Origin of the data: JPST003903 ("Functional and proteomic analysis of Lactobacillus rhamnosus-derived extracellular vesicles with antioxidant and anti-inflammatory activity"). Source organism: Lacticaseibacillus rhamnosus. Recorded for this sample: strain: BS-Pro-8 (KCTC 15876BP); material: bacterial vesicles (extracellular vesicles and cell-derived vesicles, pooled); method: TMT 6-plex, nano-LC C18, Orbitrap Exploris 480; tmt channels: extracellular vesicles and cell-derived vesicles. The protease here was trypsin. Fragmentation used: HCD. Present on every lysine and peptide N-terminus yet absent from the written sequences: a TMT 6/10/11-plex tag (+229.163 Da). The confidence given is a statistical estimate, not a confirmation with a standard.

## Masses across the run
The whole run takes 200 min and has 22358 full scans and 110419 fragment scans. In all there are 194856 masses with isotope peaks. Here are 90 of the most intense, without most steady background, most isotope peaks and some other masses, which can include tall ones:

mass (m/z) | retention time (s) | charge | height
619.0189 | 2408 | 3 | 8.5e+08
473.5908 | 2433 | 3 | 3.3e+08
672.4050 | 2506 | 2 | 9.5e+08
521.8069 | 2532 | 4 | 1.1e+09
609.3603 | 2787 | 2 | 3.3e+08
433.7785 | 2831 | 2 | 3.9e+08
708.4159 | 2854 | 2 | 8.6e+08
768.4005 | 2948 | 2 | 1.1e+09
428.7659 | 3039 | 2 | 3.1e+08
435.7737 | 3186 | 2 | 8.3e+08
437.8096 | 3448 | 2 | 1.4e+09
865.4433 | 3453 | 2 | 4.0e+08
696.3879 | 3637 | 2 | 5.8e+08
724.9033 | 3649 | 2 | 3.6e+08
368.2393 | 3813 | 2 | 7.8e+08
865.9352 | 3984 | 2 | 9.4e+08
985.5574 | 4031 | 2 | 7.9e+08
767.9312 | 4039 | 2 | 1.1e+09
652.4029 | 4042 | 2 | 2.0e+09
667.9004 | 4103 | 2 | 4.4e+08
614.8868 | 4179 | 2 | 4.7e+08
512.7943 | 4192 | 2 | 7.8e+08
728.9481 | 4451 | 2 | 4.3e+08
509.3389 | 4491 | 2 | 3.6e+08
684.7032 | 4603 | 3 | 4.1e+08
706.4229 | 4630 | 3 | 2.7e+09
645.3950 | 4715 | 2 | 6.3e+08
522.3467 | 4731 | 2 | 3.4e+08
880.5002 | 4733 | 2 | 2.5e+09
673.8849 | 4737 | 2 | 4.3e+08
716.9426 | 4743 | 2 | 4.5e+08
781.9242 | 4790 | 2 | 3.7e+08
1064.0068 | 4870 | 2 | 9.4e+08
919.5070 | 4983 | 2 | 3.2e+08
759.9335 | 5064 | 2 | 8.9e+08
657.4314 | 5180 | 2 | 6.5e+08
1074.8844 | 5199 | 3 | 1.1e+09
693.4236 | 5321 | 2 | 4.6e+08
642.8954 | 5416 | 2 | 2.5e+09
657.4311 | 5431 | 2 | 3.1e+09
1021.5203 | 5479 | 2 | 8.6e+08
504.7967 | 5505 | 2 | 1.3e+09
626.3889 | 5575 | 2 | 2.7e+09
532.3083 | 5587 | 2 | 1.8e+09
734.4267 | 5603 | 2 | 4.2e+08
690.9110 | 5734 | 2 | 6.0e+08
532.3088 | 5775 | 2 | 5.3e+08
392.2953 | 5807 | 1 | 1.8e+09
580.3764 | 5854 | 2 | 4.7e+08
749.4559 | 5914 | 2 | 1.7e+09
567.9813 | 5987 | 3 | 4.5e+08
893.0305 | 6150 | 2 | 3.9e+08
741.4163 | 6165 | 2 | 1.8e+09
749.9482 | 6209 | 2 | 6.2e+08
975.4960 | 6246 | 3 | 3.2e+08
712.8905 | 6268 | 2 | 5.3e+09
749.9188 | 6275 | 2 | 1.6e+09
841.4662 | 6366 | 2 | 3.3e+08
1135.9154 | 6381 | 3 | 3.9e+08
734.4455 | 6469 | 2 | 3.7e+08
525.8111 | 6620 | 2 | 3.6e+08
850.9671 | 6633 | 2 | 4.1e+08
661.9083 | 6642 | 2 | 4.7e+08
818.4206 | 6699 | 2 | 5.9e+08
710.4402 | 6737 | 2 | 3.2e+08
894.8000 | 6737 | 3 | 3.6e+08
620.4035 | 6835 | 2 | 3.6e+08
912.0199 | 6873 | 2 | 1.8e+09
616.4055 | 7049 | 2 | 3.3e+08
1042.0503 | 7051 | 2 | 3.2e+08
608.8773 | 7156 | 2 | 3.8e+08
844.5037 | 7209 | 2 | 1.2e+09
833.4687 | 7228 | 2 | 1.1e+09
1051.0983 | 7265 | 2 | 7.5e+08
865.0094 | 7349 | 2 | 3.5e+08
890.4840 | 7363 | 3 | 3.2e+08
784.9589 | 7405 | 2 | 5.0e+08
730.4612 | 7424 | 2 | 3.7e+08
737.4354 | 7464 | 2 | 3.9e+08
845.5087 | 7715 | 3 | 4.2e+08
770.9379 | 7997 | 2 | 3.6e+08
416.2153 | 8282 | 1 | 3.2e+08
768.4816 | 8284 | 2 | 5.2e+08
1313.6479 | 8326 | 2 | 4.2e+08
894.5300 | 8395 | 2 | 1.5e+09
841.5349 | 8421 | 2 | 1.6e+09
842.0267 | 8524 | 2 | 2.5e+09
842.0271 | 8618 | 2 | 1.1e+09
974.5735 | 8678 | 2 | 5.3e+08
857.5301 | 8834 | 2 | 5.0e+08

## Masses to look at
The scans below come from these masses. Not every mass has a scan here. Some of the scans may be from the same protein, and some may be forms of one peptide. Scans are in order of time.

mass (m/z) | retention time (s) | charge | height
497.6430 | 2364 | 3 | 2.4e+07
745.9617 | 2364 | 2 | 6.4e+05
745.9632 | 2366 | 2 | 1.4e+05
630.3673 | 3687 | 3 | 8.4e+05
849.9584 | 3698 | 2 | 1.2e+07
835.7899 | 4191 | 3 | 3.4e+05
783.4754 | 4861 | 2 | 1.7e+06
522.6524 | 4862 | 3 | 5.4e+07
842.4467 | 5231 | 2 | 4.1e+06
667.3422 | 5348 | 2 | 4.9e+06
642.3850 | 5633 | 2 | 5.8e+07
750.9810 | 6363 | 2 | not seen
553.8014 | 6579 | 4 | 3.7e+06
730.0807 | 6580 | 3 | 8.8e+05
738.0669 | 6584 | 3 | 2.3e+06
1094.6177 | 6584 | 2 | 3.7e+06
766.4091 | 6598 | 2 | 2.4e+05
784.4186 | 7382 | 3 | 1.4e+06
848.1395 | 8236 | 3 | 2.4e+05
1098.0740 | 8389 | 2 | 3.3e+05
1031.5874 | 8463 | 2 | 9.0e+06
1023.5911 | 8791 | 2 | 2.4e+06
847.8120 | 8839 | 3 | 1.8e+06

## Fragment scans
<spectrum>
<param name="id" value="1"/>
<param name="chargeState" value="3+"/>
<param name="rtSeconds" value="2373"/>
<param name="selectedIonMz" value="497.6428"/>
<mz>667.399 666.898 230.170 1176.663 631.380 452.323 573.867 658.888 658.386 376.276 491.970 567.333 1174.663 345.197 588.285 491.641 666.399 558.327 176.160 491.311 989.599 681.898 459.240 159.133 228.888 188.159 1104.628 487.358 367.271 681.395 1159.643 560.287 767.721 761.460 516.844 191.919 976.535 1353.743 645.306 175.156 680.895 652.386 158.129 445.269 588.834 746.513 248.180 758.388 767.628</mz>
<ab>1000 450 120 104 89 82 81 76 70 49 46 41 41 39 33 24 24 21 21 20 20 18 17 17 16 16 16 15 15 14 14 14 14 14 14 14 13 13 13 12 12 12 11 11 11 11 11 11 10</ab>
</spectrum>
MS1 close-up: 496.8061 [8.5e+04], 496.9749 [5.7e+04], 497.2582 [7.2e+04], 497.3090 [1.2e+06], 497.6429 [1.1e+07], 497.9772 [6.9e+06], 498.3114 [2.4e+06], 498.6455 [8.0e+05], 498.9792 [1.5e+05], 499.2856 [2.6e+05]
Fragment ions:
230.170 whole tag
345.197 b1
367.271 y2++
376.276 y1
452.323 y4++
459.240 b2
491.641 parent-H2O+++
491.970 parent-NH3+++
516.844 y5++
558.327 b6++
560.287 a3
573.867 y6++
588.285 b3
645.306 b4
758.388 b5
Interpretation: DNEGLKK
Match confidence: almost certain
Source protein: Cell division protein DivIVA (CYJ91_02840, A0AAP8J1I0)

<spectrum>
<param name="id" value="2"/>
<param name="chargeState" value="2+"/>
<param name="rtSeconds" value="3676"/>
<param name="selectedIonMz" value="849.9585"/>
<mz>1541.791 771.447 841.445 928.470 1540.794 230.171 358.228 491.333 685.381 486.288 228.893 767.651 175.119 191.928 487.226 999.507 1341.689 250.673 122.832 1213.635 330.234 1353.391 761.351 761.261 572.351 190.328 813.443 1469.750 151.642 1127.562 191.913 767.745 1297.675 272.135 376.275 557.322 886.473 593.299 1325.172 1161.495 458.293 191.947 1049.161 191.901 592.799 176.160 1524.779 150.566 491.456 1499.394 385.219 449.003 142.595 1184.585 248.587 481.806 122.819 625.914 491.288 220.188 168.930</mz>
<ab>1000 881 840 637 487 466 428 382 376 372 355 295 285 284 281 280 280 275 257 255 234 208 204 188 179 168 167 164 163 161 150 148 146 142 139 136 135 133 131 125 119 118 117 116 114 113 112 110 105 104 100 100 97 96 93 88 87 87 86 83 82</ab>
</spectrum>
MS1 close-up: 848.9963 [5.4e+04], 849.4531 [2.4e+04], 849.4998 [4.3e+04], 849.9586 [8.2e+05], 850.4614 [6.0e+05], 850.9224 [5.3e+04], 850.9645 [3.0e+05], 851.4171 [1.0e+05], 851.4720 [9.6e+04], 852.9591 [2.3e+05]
Fragment ions:
175.119 y1
230.171 whole tag
272.135 y2-NH3
330.234 a1
358.228 b1
385.219 y3-NH3
458.293 a2
486.288 b2
557.322 b3
572.351 y5
685.381 b4
771.447 y7
813.443 b5
841.445 parent-NH3++
886.473 y8
928.470 b6
999.507 b7
1127.562 b8
1184.585 b9
1213.635 y11
1297.675 b10
1341.689 y12
1524.779 b12
Interpretation: QQAQQDAQGILNR
Match confidence: almost certain
Source protein: Cell division protein DivIVA (CYJ91_02840, A0AAP8J1I0)

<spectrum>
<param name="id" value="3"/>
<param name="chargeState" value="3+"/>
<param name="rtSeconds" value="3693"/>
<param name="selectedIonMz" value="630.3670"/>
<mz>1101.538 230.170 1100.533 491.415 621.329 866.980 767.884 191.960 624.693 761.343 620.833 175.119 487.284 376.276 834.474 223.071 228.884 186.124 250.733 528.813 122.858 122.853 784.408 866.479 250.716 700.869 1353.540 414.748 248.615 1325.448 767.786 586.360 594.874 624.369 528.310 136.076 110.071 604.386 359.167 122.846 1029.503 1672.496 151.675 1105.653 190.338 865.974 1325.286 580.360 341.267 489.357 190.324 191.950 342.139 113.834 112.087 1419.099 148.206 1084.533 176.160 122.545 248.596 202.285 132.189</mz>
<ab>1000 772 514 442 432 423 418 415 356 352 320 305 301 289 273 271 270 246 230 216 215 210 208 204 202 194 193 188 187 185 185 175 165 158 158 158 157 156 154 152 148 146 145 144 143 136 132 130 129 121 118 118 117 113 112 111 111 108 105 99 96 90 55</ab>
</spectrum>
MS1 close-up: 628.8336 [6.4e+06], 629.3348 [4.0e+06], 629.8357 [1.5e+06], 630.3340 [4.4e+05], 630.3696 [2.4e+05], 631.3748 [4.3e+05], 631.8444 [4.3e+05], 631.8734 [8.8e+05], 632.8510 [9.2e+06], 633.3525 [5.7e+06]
Fragment ions:
112.087 R-NH3 immonium
230.170 whole tag
376.276 y1
414.748 b5++
489.357 y2
528.310 b7++
604.386 y3
624.369 parent-H2O+++
624.693 parent-NH3+++
700.869 b10++
834.474 y5
Interpretation: RQNISVQTEDLK
Match confidence: more likely than not
Source protein: Cell division protein DivIVA (CYJ91_02840, A0AAP8J1I0), if the peptide is right

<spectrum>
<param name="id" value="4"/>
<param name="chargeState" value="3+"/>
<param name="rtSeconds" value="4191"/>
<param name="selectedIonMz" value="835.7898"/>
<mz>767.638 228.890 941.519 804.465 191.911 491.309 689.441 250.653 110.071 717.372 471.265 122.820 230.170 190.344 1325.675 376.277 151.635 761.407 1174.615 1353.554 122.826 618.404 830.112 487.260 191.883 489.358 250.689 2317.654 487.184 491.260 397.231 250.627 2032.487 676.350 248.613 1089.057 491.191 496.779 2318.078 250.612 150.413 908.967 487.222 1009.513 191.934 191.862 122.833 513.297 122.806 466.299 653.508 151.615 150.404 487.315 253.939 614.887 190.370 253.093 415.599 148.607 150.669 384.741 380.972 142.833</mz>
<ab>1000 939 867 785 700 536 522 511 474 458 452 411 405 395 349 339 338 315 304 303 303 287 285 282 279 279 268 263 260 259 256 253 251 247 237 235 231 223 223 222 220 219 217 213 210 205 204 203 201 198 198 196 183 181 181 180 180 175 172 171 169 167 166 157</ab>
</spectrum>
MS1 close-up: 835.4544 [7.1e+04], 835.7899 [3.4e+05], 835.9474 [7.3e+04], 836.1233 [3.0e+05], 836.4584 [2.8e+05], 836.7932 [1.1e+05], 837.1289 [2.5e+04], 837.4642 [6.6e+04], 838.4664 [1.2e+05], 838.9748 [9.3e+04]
Fragment ions:
110.071 H immonium
230.170 whole tag
376.277 y1
397.231 b5++
466.299 b2
471.265 y6++
489.358 y2
496.779 b7++
618.404 y3
689.441 y4
717.372 b11-H2O++
804.465 y5
830.112 parent-NH3+++
908.967 b14++
941.519 y6
1089.057 y17++
Interpretation: VHQAQAQTEQTLHDAELK
Match confidence: almost certain
Source protein: Cell division protein DivIVA (CYJ91_02840, A0AAP8J1I0)

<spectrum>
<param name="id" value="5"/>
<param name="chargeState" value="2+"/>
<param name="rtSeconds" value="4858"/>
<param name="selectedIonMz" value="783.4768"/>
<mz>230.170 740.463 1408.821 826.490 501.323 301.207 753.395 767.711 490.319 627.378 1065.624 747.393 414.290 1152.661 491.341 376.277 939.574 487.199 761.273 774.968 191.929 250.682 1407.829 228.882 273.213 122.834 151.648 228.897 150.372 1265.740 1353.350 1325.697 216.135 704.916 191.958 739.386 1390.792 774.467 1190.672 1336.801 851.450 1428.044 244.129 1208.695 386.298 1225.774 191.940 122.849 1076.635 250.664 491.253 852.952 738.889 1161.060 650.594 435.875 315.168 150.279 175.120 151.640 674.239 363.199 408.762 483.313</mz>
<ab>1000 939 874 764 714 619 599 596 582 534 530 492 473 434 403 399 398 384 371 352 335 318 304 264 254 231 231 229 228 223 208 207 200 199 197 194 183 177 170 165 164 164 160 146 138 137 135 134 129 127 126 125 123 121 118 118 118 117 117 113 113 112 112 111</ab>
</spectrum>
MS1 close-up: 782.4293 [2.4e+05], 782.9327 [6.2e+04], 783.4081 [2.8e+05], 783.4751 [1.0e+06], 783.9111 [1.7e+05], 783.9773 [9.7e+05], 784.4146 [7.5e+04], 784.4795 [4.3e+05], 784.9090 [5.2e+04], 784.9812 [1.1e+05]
Fragment ions:
230.170 whole tag
273.213 a1
301.207 b1
376.277 y1
386.298 a2
414.290 b2
483.313 b3-H2O
490.319 y2
501.323 b3
627.378 y3
740.463 y4
774.467 parent-H2O++
774.968 parent-NH3++
826.490 b6
939.574 b7
1065.624 y7
1076.635 b8
1152.661 y8
1190.672 b9
1265.740 y9
Interpretation: ALSPLDIHNK
Match confidence: almost certain
Source protein: Cell division protein DivIVA (CYJ91_02840, A0AAP8J1I0)

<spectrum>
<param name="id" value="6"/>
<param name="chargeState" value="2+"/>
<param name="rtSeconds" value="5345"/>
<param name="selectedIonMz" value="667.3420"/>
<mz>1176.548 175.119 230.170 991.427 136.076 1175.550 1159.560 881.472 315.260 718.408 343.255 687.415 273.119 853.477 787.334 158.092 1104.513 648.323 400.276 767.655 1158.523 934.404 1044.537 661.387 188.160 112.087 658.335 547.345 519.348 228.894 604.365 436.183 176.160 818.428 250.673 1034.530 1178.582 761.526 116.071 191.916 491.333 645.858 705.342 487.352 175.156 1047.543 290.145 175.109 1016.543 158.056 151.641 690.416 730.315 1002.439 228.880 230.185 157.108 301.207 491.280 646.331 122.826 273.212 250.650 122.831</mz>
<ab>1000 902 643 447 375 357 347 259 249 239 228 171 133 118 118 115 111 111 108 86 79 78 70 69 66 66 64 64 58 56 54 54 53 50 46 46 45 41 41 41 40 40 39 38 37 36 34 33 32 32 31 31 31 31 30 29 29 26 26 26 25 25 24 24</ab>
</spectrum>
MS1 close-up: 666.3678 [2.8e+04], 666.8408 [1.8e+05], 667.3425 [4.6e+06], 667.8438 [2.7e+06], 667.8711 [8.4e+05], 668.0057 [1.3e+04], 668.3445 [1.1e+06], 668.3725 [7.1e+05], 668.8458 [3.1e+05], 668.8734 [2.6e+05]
Fragment ions:
112.087 R-NH3 immonium
136.076 Y immonium
157.108 y1-H2O
158.092 y1-NH3
175.119 y1
230.170 whole tag
273.119 y2-NH3
290.145 y2
315.260 a1
343.255 b1
400.276 b2
436.183 y3-NH3
519.348 a3
547.345 b3
604.365 b4
658.335 parent-H2O++
661.387 b5
690.416 a6
718.408 b6
730.315 y6
787.334 y7
853.477 a7
881.472 b7
934.404 y8
991.427 y9
1016.543 a8
1044.537 b8
1159.560 b9
Interpretation: IGFGGGYYDR
Match confidence: almost certain
Source protein: 5-formyltetrahydrofolate cyclo-ligase (H0N82_13030, A0A853J6D4)
Likely interfering peptide: ATMDGLTQLR, charge 2, m/z 667.86; its peaks: b4 648.323, y6 687.415, b5 705.342, b6 818.428, y9 1034.530

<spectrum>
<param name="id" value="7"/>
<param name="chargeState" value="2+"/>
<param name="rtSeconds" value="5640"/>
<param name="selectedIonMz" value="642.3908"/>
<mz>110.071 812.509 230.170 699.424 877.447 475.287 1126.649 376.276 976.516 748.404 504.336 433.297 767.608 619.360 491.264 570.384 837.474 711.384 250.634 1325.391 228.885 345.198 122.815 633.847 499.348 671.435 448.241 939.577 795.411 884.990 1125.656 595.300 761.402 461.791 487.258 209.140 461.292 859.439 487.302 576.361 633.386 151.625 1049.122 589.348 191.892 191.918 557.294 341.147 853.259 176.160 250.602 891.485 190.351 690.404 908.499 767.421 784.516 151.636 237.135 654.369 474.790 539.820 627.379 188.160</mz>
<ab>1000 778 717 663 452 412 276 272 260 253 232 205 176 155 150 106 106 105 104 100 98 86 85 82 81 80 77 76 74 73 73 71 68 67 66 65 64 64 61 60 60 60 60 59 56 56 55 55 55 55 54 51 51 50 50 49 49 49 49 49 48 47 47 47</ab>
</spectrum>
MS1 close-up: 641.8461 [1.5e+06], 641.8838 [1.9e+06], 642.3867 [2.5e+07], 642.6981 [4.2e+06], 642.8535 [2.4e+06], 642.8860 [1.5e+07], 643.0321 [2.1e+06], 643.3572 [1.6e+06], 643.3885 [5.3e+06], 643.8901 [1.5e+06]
Fragment ions:
230.170 whole tag
345.198 b1
376.276 y1
461.292 y6-H2O++
461.791 y6-H2O++ 13C
595.300 b3
633.386 parent-H2O++
767.421 a5
795.411 b5
908.499 b6
939.577 y6
Interpretation: DYSSLIK
Match confidence: highly likely
Source protein: Cell division protein DivIVA (CYJ91_02840, A0AAP8J1I0)
Likely interfering peptide: VGIAELHVEEDAGK, charge 3, m/z 642.36; its peaks: y2 433.297, b3 499.348, y3 504.336, b4 570.384, y4 619.360, b5 699.424, y5 748.404, b6 812.509, y6 877.447, y7 976.516

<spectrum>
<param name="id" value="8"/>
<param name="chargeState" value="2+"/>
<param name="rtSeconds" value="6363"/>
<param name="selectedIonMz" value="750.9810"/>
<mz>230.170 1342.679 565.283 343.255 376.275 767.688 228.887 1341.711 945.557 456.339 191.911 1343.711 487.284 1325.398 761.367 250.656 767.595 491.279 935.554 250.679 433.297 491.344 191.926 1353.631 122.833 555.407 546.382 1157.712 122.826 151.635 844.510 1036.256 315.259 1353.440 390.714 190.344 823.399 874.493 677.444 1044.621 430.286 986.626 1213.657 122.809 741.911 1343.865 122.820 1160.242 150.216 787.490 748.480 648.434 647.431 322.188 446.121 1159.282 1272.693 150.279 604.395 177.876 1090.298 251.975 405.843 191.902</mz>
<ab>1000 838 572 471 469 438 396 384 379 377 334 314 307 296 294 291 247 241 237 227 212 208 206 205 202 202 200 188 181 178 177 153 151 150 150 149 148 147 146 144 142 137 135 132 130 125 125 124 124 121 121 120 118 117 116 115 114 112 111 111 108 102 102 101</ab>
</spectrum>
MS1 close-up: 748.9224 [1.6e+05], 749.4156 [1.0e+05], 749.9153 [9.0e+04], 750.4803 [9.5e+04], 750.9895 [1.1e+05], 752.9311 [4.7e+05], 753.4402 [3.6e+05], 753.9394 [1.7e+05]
Fragment ions:
230.170 whole tag
315.259 a1
343.255 b1
376.275 y1
433.297 y2
456.339 b2
546.382 y3
555.407 b3
787.490 y6
844.510 y7
945.557 y8
1044.621 y9
1157.712 y10
Interpretation: IIVTGPSGIGK with an M+1 precursor
Match confidence: almost certain
Source protein: ABC transporter ATP-binding protein (E6L36_00095, A0A508YKC6)

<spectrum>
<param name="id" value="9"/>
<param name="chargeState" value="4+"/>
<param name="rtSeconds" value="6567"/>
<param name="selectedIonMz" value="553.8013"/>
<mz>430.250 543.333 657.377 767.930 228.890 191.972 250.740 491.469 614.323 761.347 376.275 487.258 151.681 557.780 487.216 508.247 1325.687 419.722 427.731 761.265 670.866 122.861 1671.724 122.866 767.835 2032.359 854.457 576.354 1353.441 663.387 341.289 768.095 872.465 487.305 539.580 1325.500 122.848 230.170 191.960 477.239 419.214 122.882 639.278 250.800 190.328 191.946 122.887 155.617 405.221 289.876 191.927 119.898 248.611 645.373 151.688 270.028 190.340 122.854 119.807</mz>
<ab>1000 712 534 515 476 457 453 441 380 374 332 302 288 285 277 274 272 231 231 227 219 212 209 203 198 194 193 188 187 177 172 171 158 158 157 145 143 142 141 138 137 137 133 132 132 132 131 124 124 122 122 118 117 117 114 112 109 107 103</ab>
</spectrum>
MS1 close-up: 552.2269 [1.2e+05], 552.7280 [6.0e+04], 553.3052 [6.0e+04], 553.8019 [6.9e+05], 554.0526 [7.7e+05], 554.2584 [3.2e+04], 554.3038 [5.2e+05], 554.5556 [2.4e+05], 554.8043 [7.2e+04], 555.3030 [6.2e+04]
Fragment ions:
230.170 whole tag
376.275 y1
430.250 b2
487.305 y2-H2O
508.247 y7++
543.333 b3
557.780 y8++
576.354 y3
614.323 y9++
645.373 y4-H2O
657.377 b4
663.387 y4
670.866 y10++
854.457 b6-H2O
872.465 b6
Interpretation: EALNQSIIVAQESAEK and an aluminium ion in place of three protons (+23.958 Da), position not fixed by the fragments
Match confidence: highly likely
Source protein: Cell division protein DivIVA (CYJ91_02840, A0AAP8J1I0)

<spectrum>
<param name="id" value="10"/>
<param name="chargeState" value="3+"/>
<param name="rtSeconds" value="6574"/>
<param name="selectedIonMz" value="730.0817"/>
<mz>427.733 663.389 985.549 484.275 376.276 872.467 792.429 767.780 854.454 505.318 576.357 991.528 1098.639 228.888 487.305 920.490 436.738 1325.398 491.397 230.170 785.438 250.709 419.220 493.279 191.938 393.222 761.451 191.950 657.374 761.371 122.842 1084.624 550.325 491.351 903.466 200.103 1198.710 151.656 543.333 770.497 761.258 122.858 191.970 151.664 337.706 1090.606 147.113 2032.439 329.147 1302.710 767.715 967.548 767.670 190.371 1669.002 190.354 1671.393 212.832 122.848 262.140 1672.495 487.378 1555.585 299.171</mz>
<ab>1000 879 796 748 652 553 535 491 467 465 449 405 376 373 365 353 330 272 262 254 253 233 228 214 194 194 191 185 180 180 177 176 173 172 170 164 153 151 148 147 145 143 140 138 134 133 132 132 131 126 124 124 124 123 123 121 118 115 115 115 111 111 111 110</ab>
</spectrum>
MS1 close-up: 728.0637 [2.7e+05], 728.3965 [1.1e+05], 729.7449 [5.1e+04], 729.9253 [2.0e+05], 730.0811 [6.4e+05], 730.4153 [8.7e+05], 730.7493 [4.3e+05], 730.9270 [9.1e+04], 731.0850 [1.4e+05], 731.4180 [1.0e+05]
Relative to scan 9, the neutral mass is about 23.95 Da lighter. The peaks in common include scan 9's b3, b4, b6, y1, y3 and y4.
Fragment ions:
200.103 int. AQ
230.170 whole tag
299.171 int. ALN
329.147 int. AQE
376.276 y1
487.305 y2-H2O
505.318 y2
543.333 b3
576.357 y3
657.374 b4
663.389 y4
785.438 b5
792.429 y5
854.454 b6-H2O
872.467 b6
903.466 y6-NH3
920.490 y6
967.548 b7-H2O
985.549 b7
991.528 y7
1090.606 y8
1098.639 b8
Interpretation: EALNQSIIVAQESAEK
Match confidence: almost certain
Source protein: Cell division protein DivIVA (CYJ91_02840, A0AAP8J1I0)

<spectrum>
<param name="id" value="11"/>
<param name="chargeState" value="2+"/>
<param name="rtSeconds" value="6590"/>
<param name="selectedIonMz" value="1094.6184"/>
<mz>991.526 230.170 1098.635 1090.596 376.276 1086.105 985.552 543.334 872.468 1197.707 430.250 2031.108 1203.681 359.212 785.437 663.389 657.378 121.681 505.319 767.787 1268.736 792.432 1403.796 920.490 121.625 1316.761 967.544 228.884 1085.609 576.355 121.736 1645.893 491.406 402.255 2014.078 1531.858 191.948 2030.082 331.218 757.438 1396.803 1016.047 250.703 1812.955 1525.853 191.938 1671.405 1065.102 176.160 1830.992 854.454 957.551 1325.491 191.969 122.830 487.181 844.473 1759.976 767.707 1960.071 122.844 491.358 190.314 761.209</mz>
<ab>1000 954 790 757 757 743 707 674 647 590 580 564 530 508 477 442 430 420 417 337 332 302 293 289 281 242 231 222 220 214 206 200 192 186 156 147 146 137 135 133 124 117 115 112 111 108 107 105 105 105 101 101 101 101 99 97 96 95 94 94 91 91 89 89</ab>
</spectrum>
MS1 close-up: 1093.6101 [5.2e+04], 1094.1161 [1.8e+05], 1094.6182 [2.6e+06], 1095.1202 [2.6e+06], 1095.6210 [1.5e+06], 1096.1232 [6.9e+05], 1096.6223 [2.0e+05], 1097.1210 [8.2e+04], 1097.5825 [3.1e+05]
Same neutral mass as scan 10, at another charge and at about the same time. Recurring here: that scan's y1, y2, y3, y4, y5, y6, y7 and y8.
Fragment ions:
230.170 whole tag
331.218 a1
359.212 b1
376.276 y1
402.255 a2
430.250 b2
505.319 y2
543.334 b3
576.355 y3
657.378 b4
663.389 y4
757.438 a5
785.437 b5
792.432 y5
844.473 a6
854.454 b6-H2O
872.468 b6
920.490 y6
967.544 b7-H2O
985.552 b7
991.526 y7
1085.609 parent-H2O++
1086.105 parent-NH3++
1090.596 y8
1098.635 b8
1197.707 b9
1203.681 y9
1268.736 b10
1316.761 y10
1396.803 b11
1403.796 y11
1525.853 b12
1531.858 y12
1645.893 y13
1812.955 b15
Interpretation: EALNQSIIVAQESAEK
Match confidence: almost certain
Source protein: Cell division protein DivIVA (CYJ91_02840, A0AAP8J1I0)

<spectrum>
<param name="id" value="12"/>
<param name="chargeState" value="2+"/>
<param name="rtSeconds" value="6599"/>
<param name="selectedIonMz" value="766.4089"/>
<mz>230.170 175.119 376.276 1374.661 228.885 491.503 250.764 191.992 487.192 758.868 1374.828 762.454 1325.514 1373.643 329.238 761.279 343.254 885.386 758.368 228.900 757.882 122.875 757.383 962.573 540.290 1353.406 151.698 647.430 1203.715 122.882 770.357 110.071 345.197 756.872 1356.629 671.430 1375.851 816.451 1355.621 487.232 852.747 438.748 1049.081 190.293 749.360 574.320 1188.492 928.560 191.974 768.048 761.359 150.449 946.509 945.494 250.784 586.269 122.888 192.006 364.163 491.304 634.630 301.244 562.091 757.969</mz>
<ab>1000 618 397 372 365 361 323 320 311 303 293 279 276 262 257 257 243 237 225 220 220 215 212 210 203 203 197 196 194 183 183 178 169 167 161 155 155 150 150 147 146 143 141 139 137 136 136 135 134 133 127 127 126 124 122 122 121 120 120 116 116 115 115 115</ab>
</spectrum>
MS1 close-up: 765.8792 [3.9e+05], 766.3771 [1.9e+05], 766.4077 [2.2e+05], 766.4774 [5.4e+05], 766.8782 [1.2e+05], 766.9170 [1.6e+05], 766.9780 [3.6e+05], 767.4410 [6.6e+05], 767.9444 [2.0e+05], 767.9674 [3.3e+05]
Fragment ions:
230.170 whole tag
345.197 b1
376.276 y1
647.430 y4
762.454 y5
770.357 b4
885.386 b5
Interpretation: DYFDDALSK
Match confidence: about even
Source protein: ABC transporter ATP-binding protein (E6L36_00095, A0A508YKC6), if the peptide is right

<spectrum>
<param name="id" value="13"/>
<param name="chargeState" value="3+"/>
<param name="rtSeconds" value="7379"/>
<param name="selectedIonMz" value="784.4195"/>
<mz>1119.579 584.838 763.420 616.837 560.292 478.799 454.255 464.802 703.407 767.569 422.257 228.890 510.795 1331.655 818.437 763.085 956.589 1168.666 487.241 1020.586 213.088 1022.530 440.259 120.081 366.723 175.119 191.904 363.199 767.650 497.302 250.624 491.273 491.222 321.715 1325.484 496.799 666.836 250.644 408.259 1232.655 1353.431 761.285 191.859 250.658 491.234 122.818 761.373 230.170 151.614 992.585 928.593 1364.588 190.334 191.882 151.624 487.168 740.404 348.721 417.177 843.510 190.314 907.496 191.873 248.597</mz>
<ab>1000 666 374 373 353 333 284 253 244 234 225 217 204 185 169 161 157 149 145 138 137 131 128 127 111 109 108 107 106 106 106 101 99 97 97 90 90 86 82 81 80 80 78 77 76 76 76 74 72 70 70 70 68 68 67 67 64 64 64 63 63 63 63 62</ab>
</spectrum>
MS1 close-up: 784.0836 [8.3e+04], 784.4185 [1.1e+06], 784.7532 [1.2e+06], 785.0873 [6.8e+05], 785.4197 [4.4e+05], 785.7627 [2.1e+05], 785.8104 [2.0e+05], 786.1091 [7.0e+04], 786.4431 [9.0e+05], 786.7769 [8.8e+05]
Fragment ions:
120.081 F immonium
175.119 y1
230.170 whole tag
363.199 y3
417.177 int. DPGF
454.255 b5++
497.302 b2-NH3
510.795 b6++
560.292 y10++
616.837 b8++
703.407 y6
763.085 parent-CH4SO+++
763.420 parent-CH4SO+++ 13C
818.437 y7
907.496 b5
956.589 b6-CH4SO
992.585 a6
1020.586 b6
1022.530 y9
1119.579 y10
1168.666 b8-CH4SO
1232.655 b8
1331.655 y12
Interpretation: RQM(+15.99)VFLPDPGFDQLVTSR
Match confidence: highly likely
Source protein: 5-formyltetrahydrofolate cyclo-ligase (H0N82_13030, A0A853J6D4)

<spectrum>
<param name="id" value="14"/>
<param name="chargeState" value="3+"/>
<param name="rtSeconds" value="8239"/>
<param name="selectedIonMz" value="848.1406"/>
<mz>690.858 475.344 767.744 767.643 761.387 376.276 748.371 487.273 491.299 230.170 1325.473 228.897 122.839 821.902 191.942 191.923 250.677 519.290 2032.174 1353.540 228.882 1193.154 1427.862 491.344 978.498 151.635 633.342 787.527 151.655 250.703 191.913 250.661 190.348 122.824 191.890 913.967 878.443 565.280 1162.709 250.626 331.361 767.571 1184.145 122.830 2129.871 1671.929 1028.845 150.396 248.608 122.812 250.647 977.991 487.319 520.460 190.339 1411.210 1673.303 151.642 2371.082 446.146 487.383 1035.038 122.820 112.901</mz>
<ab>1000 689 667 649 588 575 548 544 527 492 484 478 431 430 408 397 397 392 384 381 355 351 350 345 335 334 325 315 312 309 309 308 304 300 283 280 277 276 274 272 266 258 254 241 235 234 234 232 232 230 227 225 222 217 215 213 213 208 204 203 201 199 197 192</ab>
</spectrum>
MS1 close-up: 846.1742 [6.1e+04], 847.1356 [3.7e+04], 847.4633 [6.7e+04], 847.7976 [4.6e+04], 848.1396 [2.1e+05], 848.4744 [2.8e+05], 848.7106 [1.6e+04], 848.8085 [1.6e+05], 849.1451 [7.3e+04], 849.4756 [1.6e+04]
Fragment ions:
230.170 whole tag
376.276 y1
475.344 y2
519.290 b5++
565.280 b3
633.342 b7++
690.858 b8++
748.371 b9++
787.527 y5
821.902 b10++
878.443 b11++
913.967 b12++
977.991 b13++
978.498 b13++ 13C
1162.709 y8
Interpretation: GYDKDEVN(+0.98)DFLAQIVK
Match confidence: almost certain
Source protein: Cell division protein DivIVA (CYJ91_02840, A0AAP8J1I0)

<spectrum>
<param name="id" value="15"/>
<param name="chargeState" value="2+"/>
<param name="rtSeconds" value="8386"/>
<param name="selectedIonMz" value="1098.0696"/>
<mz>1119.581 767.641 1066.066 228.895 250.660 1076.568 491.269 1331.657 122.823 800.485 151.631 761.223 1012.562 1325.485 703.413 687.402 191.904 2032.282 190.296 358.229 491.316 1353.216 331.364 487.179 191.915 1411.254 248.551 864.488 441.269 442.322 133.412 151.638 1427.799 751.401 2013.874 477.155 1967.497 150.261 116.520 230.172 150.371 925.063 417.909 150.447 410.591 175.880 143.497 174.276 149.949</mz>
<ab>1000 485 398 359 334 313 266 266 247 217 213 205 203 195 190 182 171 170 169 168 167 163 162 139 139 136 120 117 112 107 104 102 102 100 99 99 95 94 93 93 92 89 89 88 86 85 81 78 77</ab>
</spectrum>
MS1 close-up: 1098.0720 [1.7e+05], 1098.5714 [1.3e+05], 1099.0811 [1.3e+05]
Relative to scan 13, this peptide measures about 156.11 Da lighter. Recurring here: that scan's y6, y10 and y12. Moved by the same mass: that scan's b5 to 751.401 (b4 here), b6 to 864.488 (b5 here).
Fragment ions:
230.172 whole tag
358.229 b1
441.269 b2-CH4SO
687.402 b4-CH4SO
703.413 y6
751.401 b4
800.485 b5-CH4SO
864.488 b5
1012.562 b7-CH4SO
1076.568 b7
1119.581 y10
1331.657 y12
Interpretation: QM(+15.99)VFLPDPGFDQLVTSR
Match confidence: more likely than not
Source protein: 5-formyltetrahydrofolate cyclo-ligase (H0N82_13030, A0A853J6D4), if the peptide is right

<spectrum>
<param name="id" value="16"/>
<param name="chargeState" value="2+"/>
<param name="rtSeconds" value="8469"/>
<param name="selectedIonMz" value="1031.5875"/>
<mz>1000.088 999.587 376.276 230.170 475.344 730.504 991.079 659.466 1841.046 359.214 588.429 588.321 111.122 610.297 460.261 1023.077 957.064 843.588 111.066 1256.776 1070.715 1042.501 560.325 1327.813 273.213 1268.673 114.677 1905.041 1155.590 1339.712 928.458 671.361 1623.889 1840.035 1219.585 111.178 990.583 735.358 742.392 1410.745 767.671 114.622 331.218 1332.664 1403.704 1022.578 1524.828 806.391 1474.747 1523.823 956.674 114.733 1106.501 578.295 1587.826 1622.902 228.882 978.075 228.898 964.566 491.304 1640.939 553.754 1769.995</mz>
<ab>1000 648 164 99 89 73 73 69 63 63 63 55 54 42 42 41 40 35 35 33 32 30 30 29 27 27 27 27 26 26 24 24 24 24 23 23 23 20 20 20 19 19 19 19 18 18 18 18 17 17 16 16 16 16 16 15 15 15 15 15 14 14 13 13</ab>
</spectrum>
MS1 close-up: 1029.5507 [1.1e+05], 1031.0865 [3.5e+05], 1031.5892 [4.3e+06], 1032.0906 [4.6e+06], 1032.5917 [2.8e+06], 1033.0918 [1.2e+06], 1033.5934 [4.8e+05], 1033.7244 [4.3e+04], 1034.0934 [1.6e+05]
Fragment ions:
230.170 whole tag
331.218 a1
359.214 b1
376.276 y1
460.261 b2
475.344 y2
560.325 a3
588.321 b3
588.429 y3
659.466 y4
671.361 b4-CH4SO
730.504 y5
735.358 b4
742.392 b5-CH4SO
806.391 b5
843.588 y6
928.458 b7-CH4SO
956.674 y7
999.587 parent-CH4SO++
1000.088 parent-CH4SO++ 13C
1022.578 parent-H2O++
1023.077 parent-NH3++
1042.501 b8-CH4SO
1070.715 y8
1106.501 b8
1155.590 b9-CH4SO
1219.585 b9
1256.776 y10
1268.673 b10-CH4SO
1327.813 y11
1332.664 b10
1339.712 b11-CH4SO
1403.704 b11
1410.745 b12-CH4SO
1474.747 b12
1523.823 b13-CH4SO
1524.828 b13-CH4SO 13C
1587.826 b13
1622.902 b14-CH4SO
Interpretation: ETQM(+15.99)AGENLLAALVK
Match confidence: almost certain
Source protein: 5-formyltetrahydrofolate cyclo-ligase (H0N82_13030, A0A853J6D4)

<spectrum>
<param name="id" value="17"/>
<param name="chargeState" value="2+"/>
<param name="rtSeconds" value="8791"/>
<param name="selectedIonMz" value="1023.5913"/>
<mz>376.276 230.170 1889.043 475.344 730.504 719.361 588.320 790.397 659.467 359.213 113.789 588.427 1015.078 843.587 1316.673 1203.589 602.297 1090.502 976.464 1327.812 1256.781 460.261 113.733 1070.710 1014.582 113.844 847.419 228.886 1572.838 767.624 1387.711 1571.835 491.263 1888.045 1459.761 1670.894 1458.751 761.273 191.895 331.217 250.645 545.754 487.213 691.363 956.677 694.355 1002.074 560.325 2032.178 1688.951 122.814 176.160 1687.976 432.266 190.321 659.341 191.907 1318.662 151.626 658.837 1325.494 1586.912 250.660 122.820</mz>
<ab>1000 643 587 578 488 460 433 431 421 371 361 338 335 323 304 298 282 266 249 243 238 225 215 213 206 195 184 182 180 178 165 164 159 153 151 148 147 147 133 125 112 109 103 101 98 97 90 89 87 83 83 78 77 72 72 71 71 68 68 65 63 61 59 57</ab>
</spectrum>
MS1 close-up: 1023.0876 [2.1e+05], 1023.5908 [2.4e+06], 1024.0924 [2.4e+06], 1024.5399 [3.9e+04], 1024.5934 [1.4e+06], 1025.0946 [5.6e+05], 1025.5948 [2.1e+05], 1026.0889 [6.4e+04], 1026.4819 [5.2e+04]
Against scan 16, this peptide measures about 15.99 Da lighter. The peaks in common include scan 16's y3, y4, y5, y6, y7, y8, y10 and y11. Shifted by that mass: scan 16's b4 to 719.361, b5 to 790.397, b8 to 1090.502, b9 to 1203.589, b10 to 1316.673.
Fragment ions:
230.170 whole tag
331.217 a1
359.213 b1
376.276 y1
432.266 a2
460.261 b2
475.344 y2
560.325 a3
588.320 b3
588.427 y3
659.467 y4
691.363 a4
719.361 b4
730.504 y5
790.397 b5
843.587 y6
847.419 b6
956.677 y7
976.464 b7
1014.582 parent-H2O++
1015.078 parent-NH3++
1070.710 y8
1090.502 b8
1203.589 b9
1256.781 y10
1316.673 b10
1327.812 y11
1387.711 b11
1458.751 b12
1459.761 b12 13C
1571.835 b13
1572.838 b13 13C
1586.912 y13
1670.894 b14
1687.976 y14
Interpretation: ETQMAGENLLAALVK
Match confidence: almost certain
Source protein: 5-formyltetrahydrofolate cyclo-ligase (H0N82_13030, A0A853J6D4)

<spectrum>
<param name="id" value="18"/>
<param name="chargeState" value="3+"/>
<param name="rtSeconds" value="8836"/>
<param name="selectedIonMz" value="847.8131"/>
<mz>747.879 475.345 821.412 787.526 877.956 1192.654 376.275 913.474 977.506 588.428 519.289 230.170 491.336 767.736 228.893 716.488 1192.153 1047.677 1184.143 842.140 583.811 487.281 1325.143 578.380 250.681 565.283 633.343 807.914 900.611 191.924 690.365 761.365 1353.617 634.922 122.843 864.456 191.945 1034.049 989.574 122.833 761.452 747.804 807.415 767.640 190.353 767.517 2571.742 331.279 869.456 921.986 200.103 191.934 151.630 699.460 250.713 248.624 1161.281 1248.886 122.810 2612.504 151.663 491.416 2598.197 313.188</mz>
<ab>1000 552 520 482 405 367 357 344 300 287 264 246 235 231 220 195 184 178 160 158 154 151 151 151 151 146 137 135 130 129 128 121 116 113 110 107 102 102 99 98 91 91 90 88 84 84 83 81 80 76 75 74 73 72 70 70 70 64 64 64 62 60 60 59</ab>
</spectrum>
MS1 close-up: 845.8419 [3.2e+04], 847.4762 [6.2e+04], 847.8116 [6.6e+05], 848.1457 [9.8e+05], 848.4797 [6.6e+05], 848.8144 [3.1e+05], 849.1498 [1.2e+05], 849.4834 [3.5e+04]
Compared with scan 14, the neutral mass is about 0.98 Da lighter. Recurring here: that scan's b3, b5++, b7++, y1, y2 and y5. Moved by the same mass, divided by the ion's charge: scan 14's b8++ to 690.365, b9++ to 747.879, b10++ to 821.412, b11++ to 877.956, b12++ to 913.474.
Fragment ions:
200.103 int. AQ
230.170 whole tag
313.188 int. LAQ
376.275 y1
475.345 y2
519.289 b5++
565.283 b3
583.811 b6++
588.428 y3
633.343 b7++
690.365 b8++
699.460 y4-NH3
716.488 y4
747.879 b9++
787.526 y5
821.412 b10++
842.140 parent-NH3+++
877.956 b11++
900.611 y6
913.474 b12++
977.506 b13++
1034.049 b14++
1047.677 y7
Interpretation: GYDKDEVNDFLAQIVK
Match confidence: almost certain
Source protein: Cell division protein DivIVA (CYJ91_02840, A0AAP8J1I0)

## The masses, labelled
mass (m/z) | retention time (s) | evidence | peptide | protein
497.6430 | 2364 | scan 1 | DNEGLKK | Cell division protein DivIVA (A0AAP8J1I0)
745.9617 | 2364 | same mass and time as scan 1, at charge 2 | DNEGLKK | Cell division protein DivIVA (A0AAP8J1I0)
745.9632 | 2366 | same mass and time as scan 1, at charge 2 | DNEGLKK | Cell division protein DivIVA (A0AAP8J1I0)
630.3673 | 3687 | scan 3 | RQNISVQTEDLK (uncertain) | Cell division protein DivIVA (A0AAP8J1I0), if the peptide is right
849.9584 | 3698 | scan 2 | QQAQQDAQGILNR | Cell division protein DivIVA (A0AAP8J1I0)
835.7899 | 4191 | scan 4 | VHQAQAQTEQTLHDAELK | Cell division protein DivIVA (A0AAP8J1I0)
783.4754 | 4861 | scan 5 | ALSPLDIHNK | Cell division protein DivIVA (A0AAP8J1I0)
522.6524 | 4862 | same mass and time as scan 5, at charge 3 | ALSPLDIHNK | Cell division protein DivIVA (A0AAP8J1I0)
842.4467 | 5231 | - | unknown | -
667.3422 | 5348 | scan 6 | IGFGGGYYDR | 5-formyltetrahydrofolate cyclo-ligase (A0A853J6D4)
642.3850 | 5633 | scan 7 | DYSSLIK | Cell division protein DivIVA (A0AAP8J1I0)
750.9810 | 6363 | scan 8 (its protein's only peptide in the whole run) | IIVTGPSGIGK with an M+1 precursor | ABC transporter ATP-binding protein (A0A508YKC6) (rests on one peptide)
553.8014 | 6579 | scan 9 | EALNQSIIVAQESAEK, carrying an aluminium ion in place of three protons (+23.958 Da) at an undetermined site | Cell division protein DivIVA (A0AAP8J1I0)
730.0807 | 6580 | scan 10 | EALNQSIIVAQESAEK | Cell division protein DivIVA (A0AAP8J1I0)
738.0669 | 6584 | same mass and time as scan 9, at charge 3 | EALNQSIIVAQESAEK with an aluminium ion in place of three protons (+23.958 Da) (unlocalised) | Cell division protein DivIVA (A0AAP8J1I0)
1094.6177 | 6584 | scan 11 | EALNQSIIVAQESAEK | Cell division protein DivIVA (A0AAP8J1I0)
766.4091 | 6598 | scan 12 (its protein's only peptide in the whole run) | DYFDDALSK (uncertain) | ABC transporter ATP-binding protein (A0A508YKC6), if the peptide is right (rests on one peptide)
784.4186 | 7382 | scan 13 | RQM(+15.99)VFLPDPGFDQLVTSR | 5-formyltetrahydrofolate cyclo-ligase (A0A853J6D4)
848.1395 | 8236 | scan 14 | GYDKDEVN(+0.98)DFLAQIVK | Cell division protein DivIVA (A0AAP8J1I0)
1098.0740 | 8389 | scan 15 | QM(+15.99)VFLPDPGFDQLVTSR (uncertain) | 5-formyltetrahydrofolate cyclo-ligase (A0A853J6D4), if the peptide is right
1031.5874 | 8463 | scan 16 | ETQM(+15.99)AGENLLAALVK | 5-formyltetrahydrofolate cyclo-ligase (A0A853J6D4)
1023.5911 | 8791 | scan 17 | ETQMAGENLLAALVK | 5-formyltetrahydrofolate cyclo-ligase (A0A853J6D4)
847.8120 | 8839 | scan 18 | GYDKDEVNDFLAQIVK | Cell division protein DivIVA (A0AAP8J1I0)

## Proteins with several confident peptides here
- Scans 1, 2, 4, 5, 7, 9, 10, 11, 14 and 18: 7 peptides of Cell division protein DivIVA (CYJ91_02840, A0AAP8J1I0). These scans cover residues 2-11, 19-48, 65-80, 94-106 and 115-132 of its 262 residues. Scan 3 may belong here too.
- Scans 6, 13, 16 and 17: 3 peptides of 5-formyltetrahydrofolate cyclo-ligase (H0N82_13030, A0A853J6D4). These scans cover residues 21-35, 80-97 and 132-141 of its 190 residues. Scan 15 may belong here too.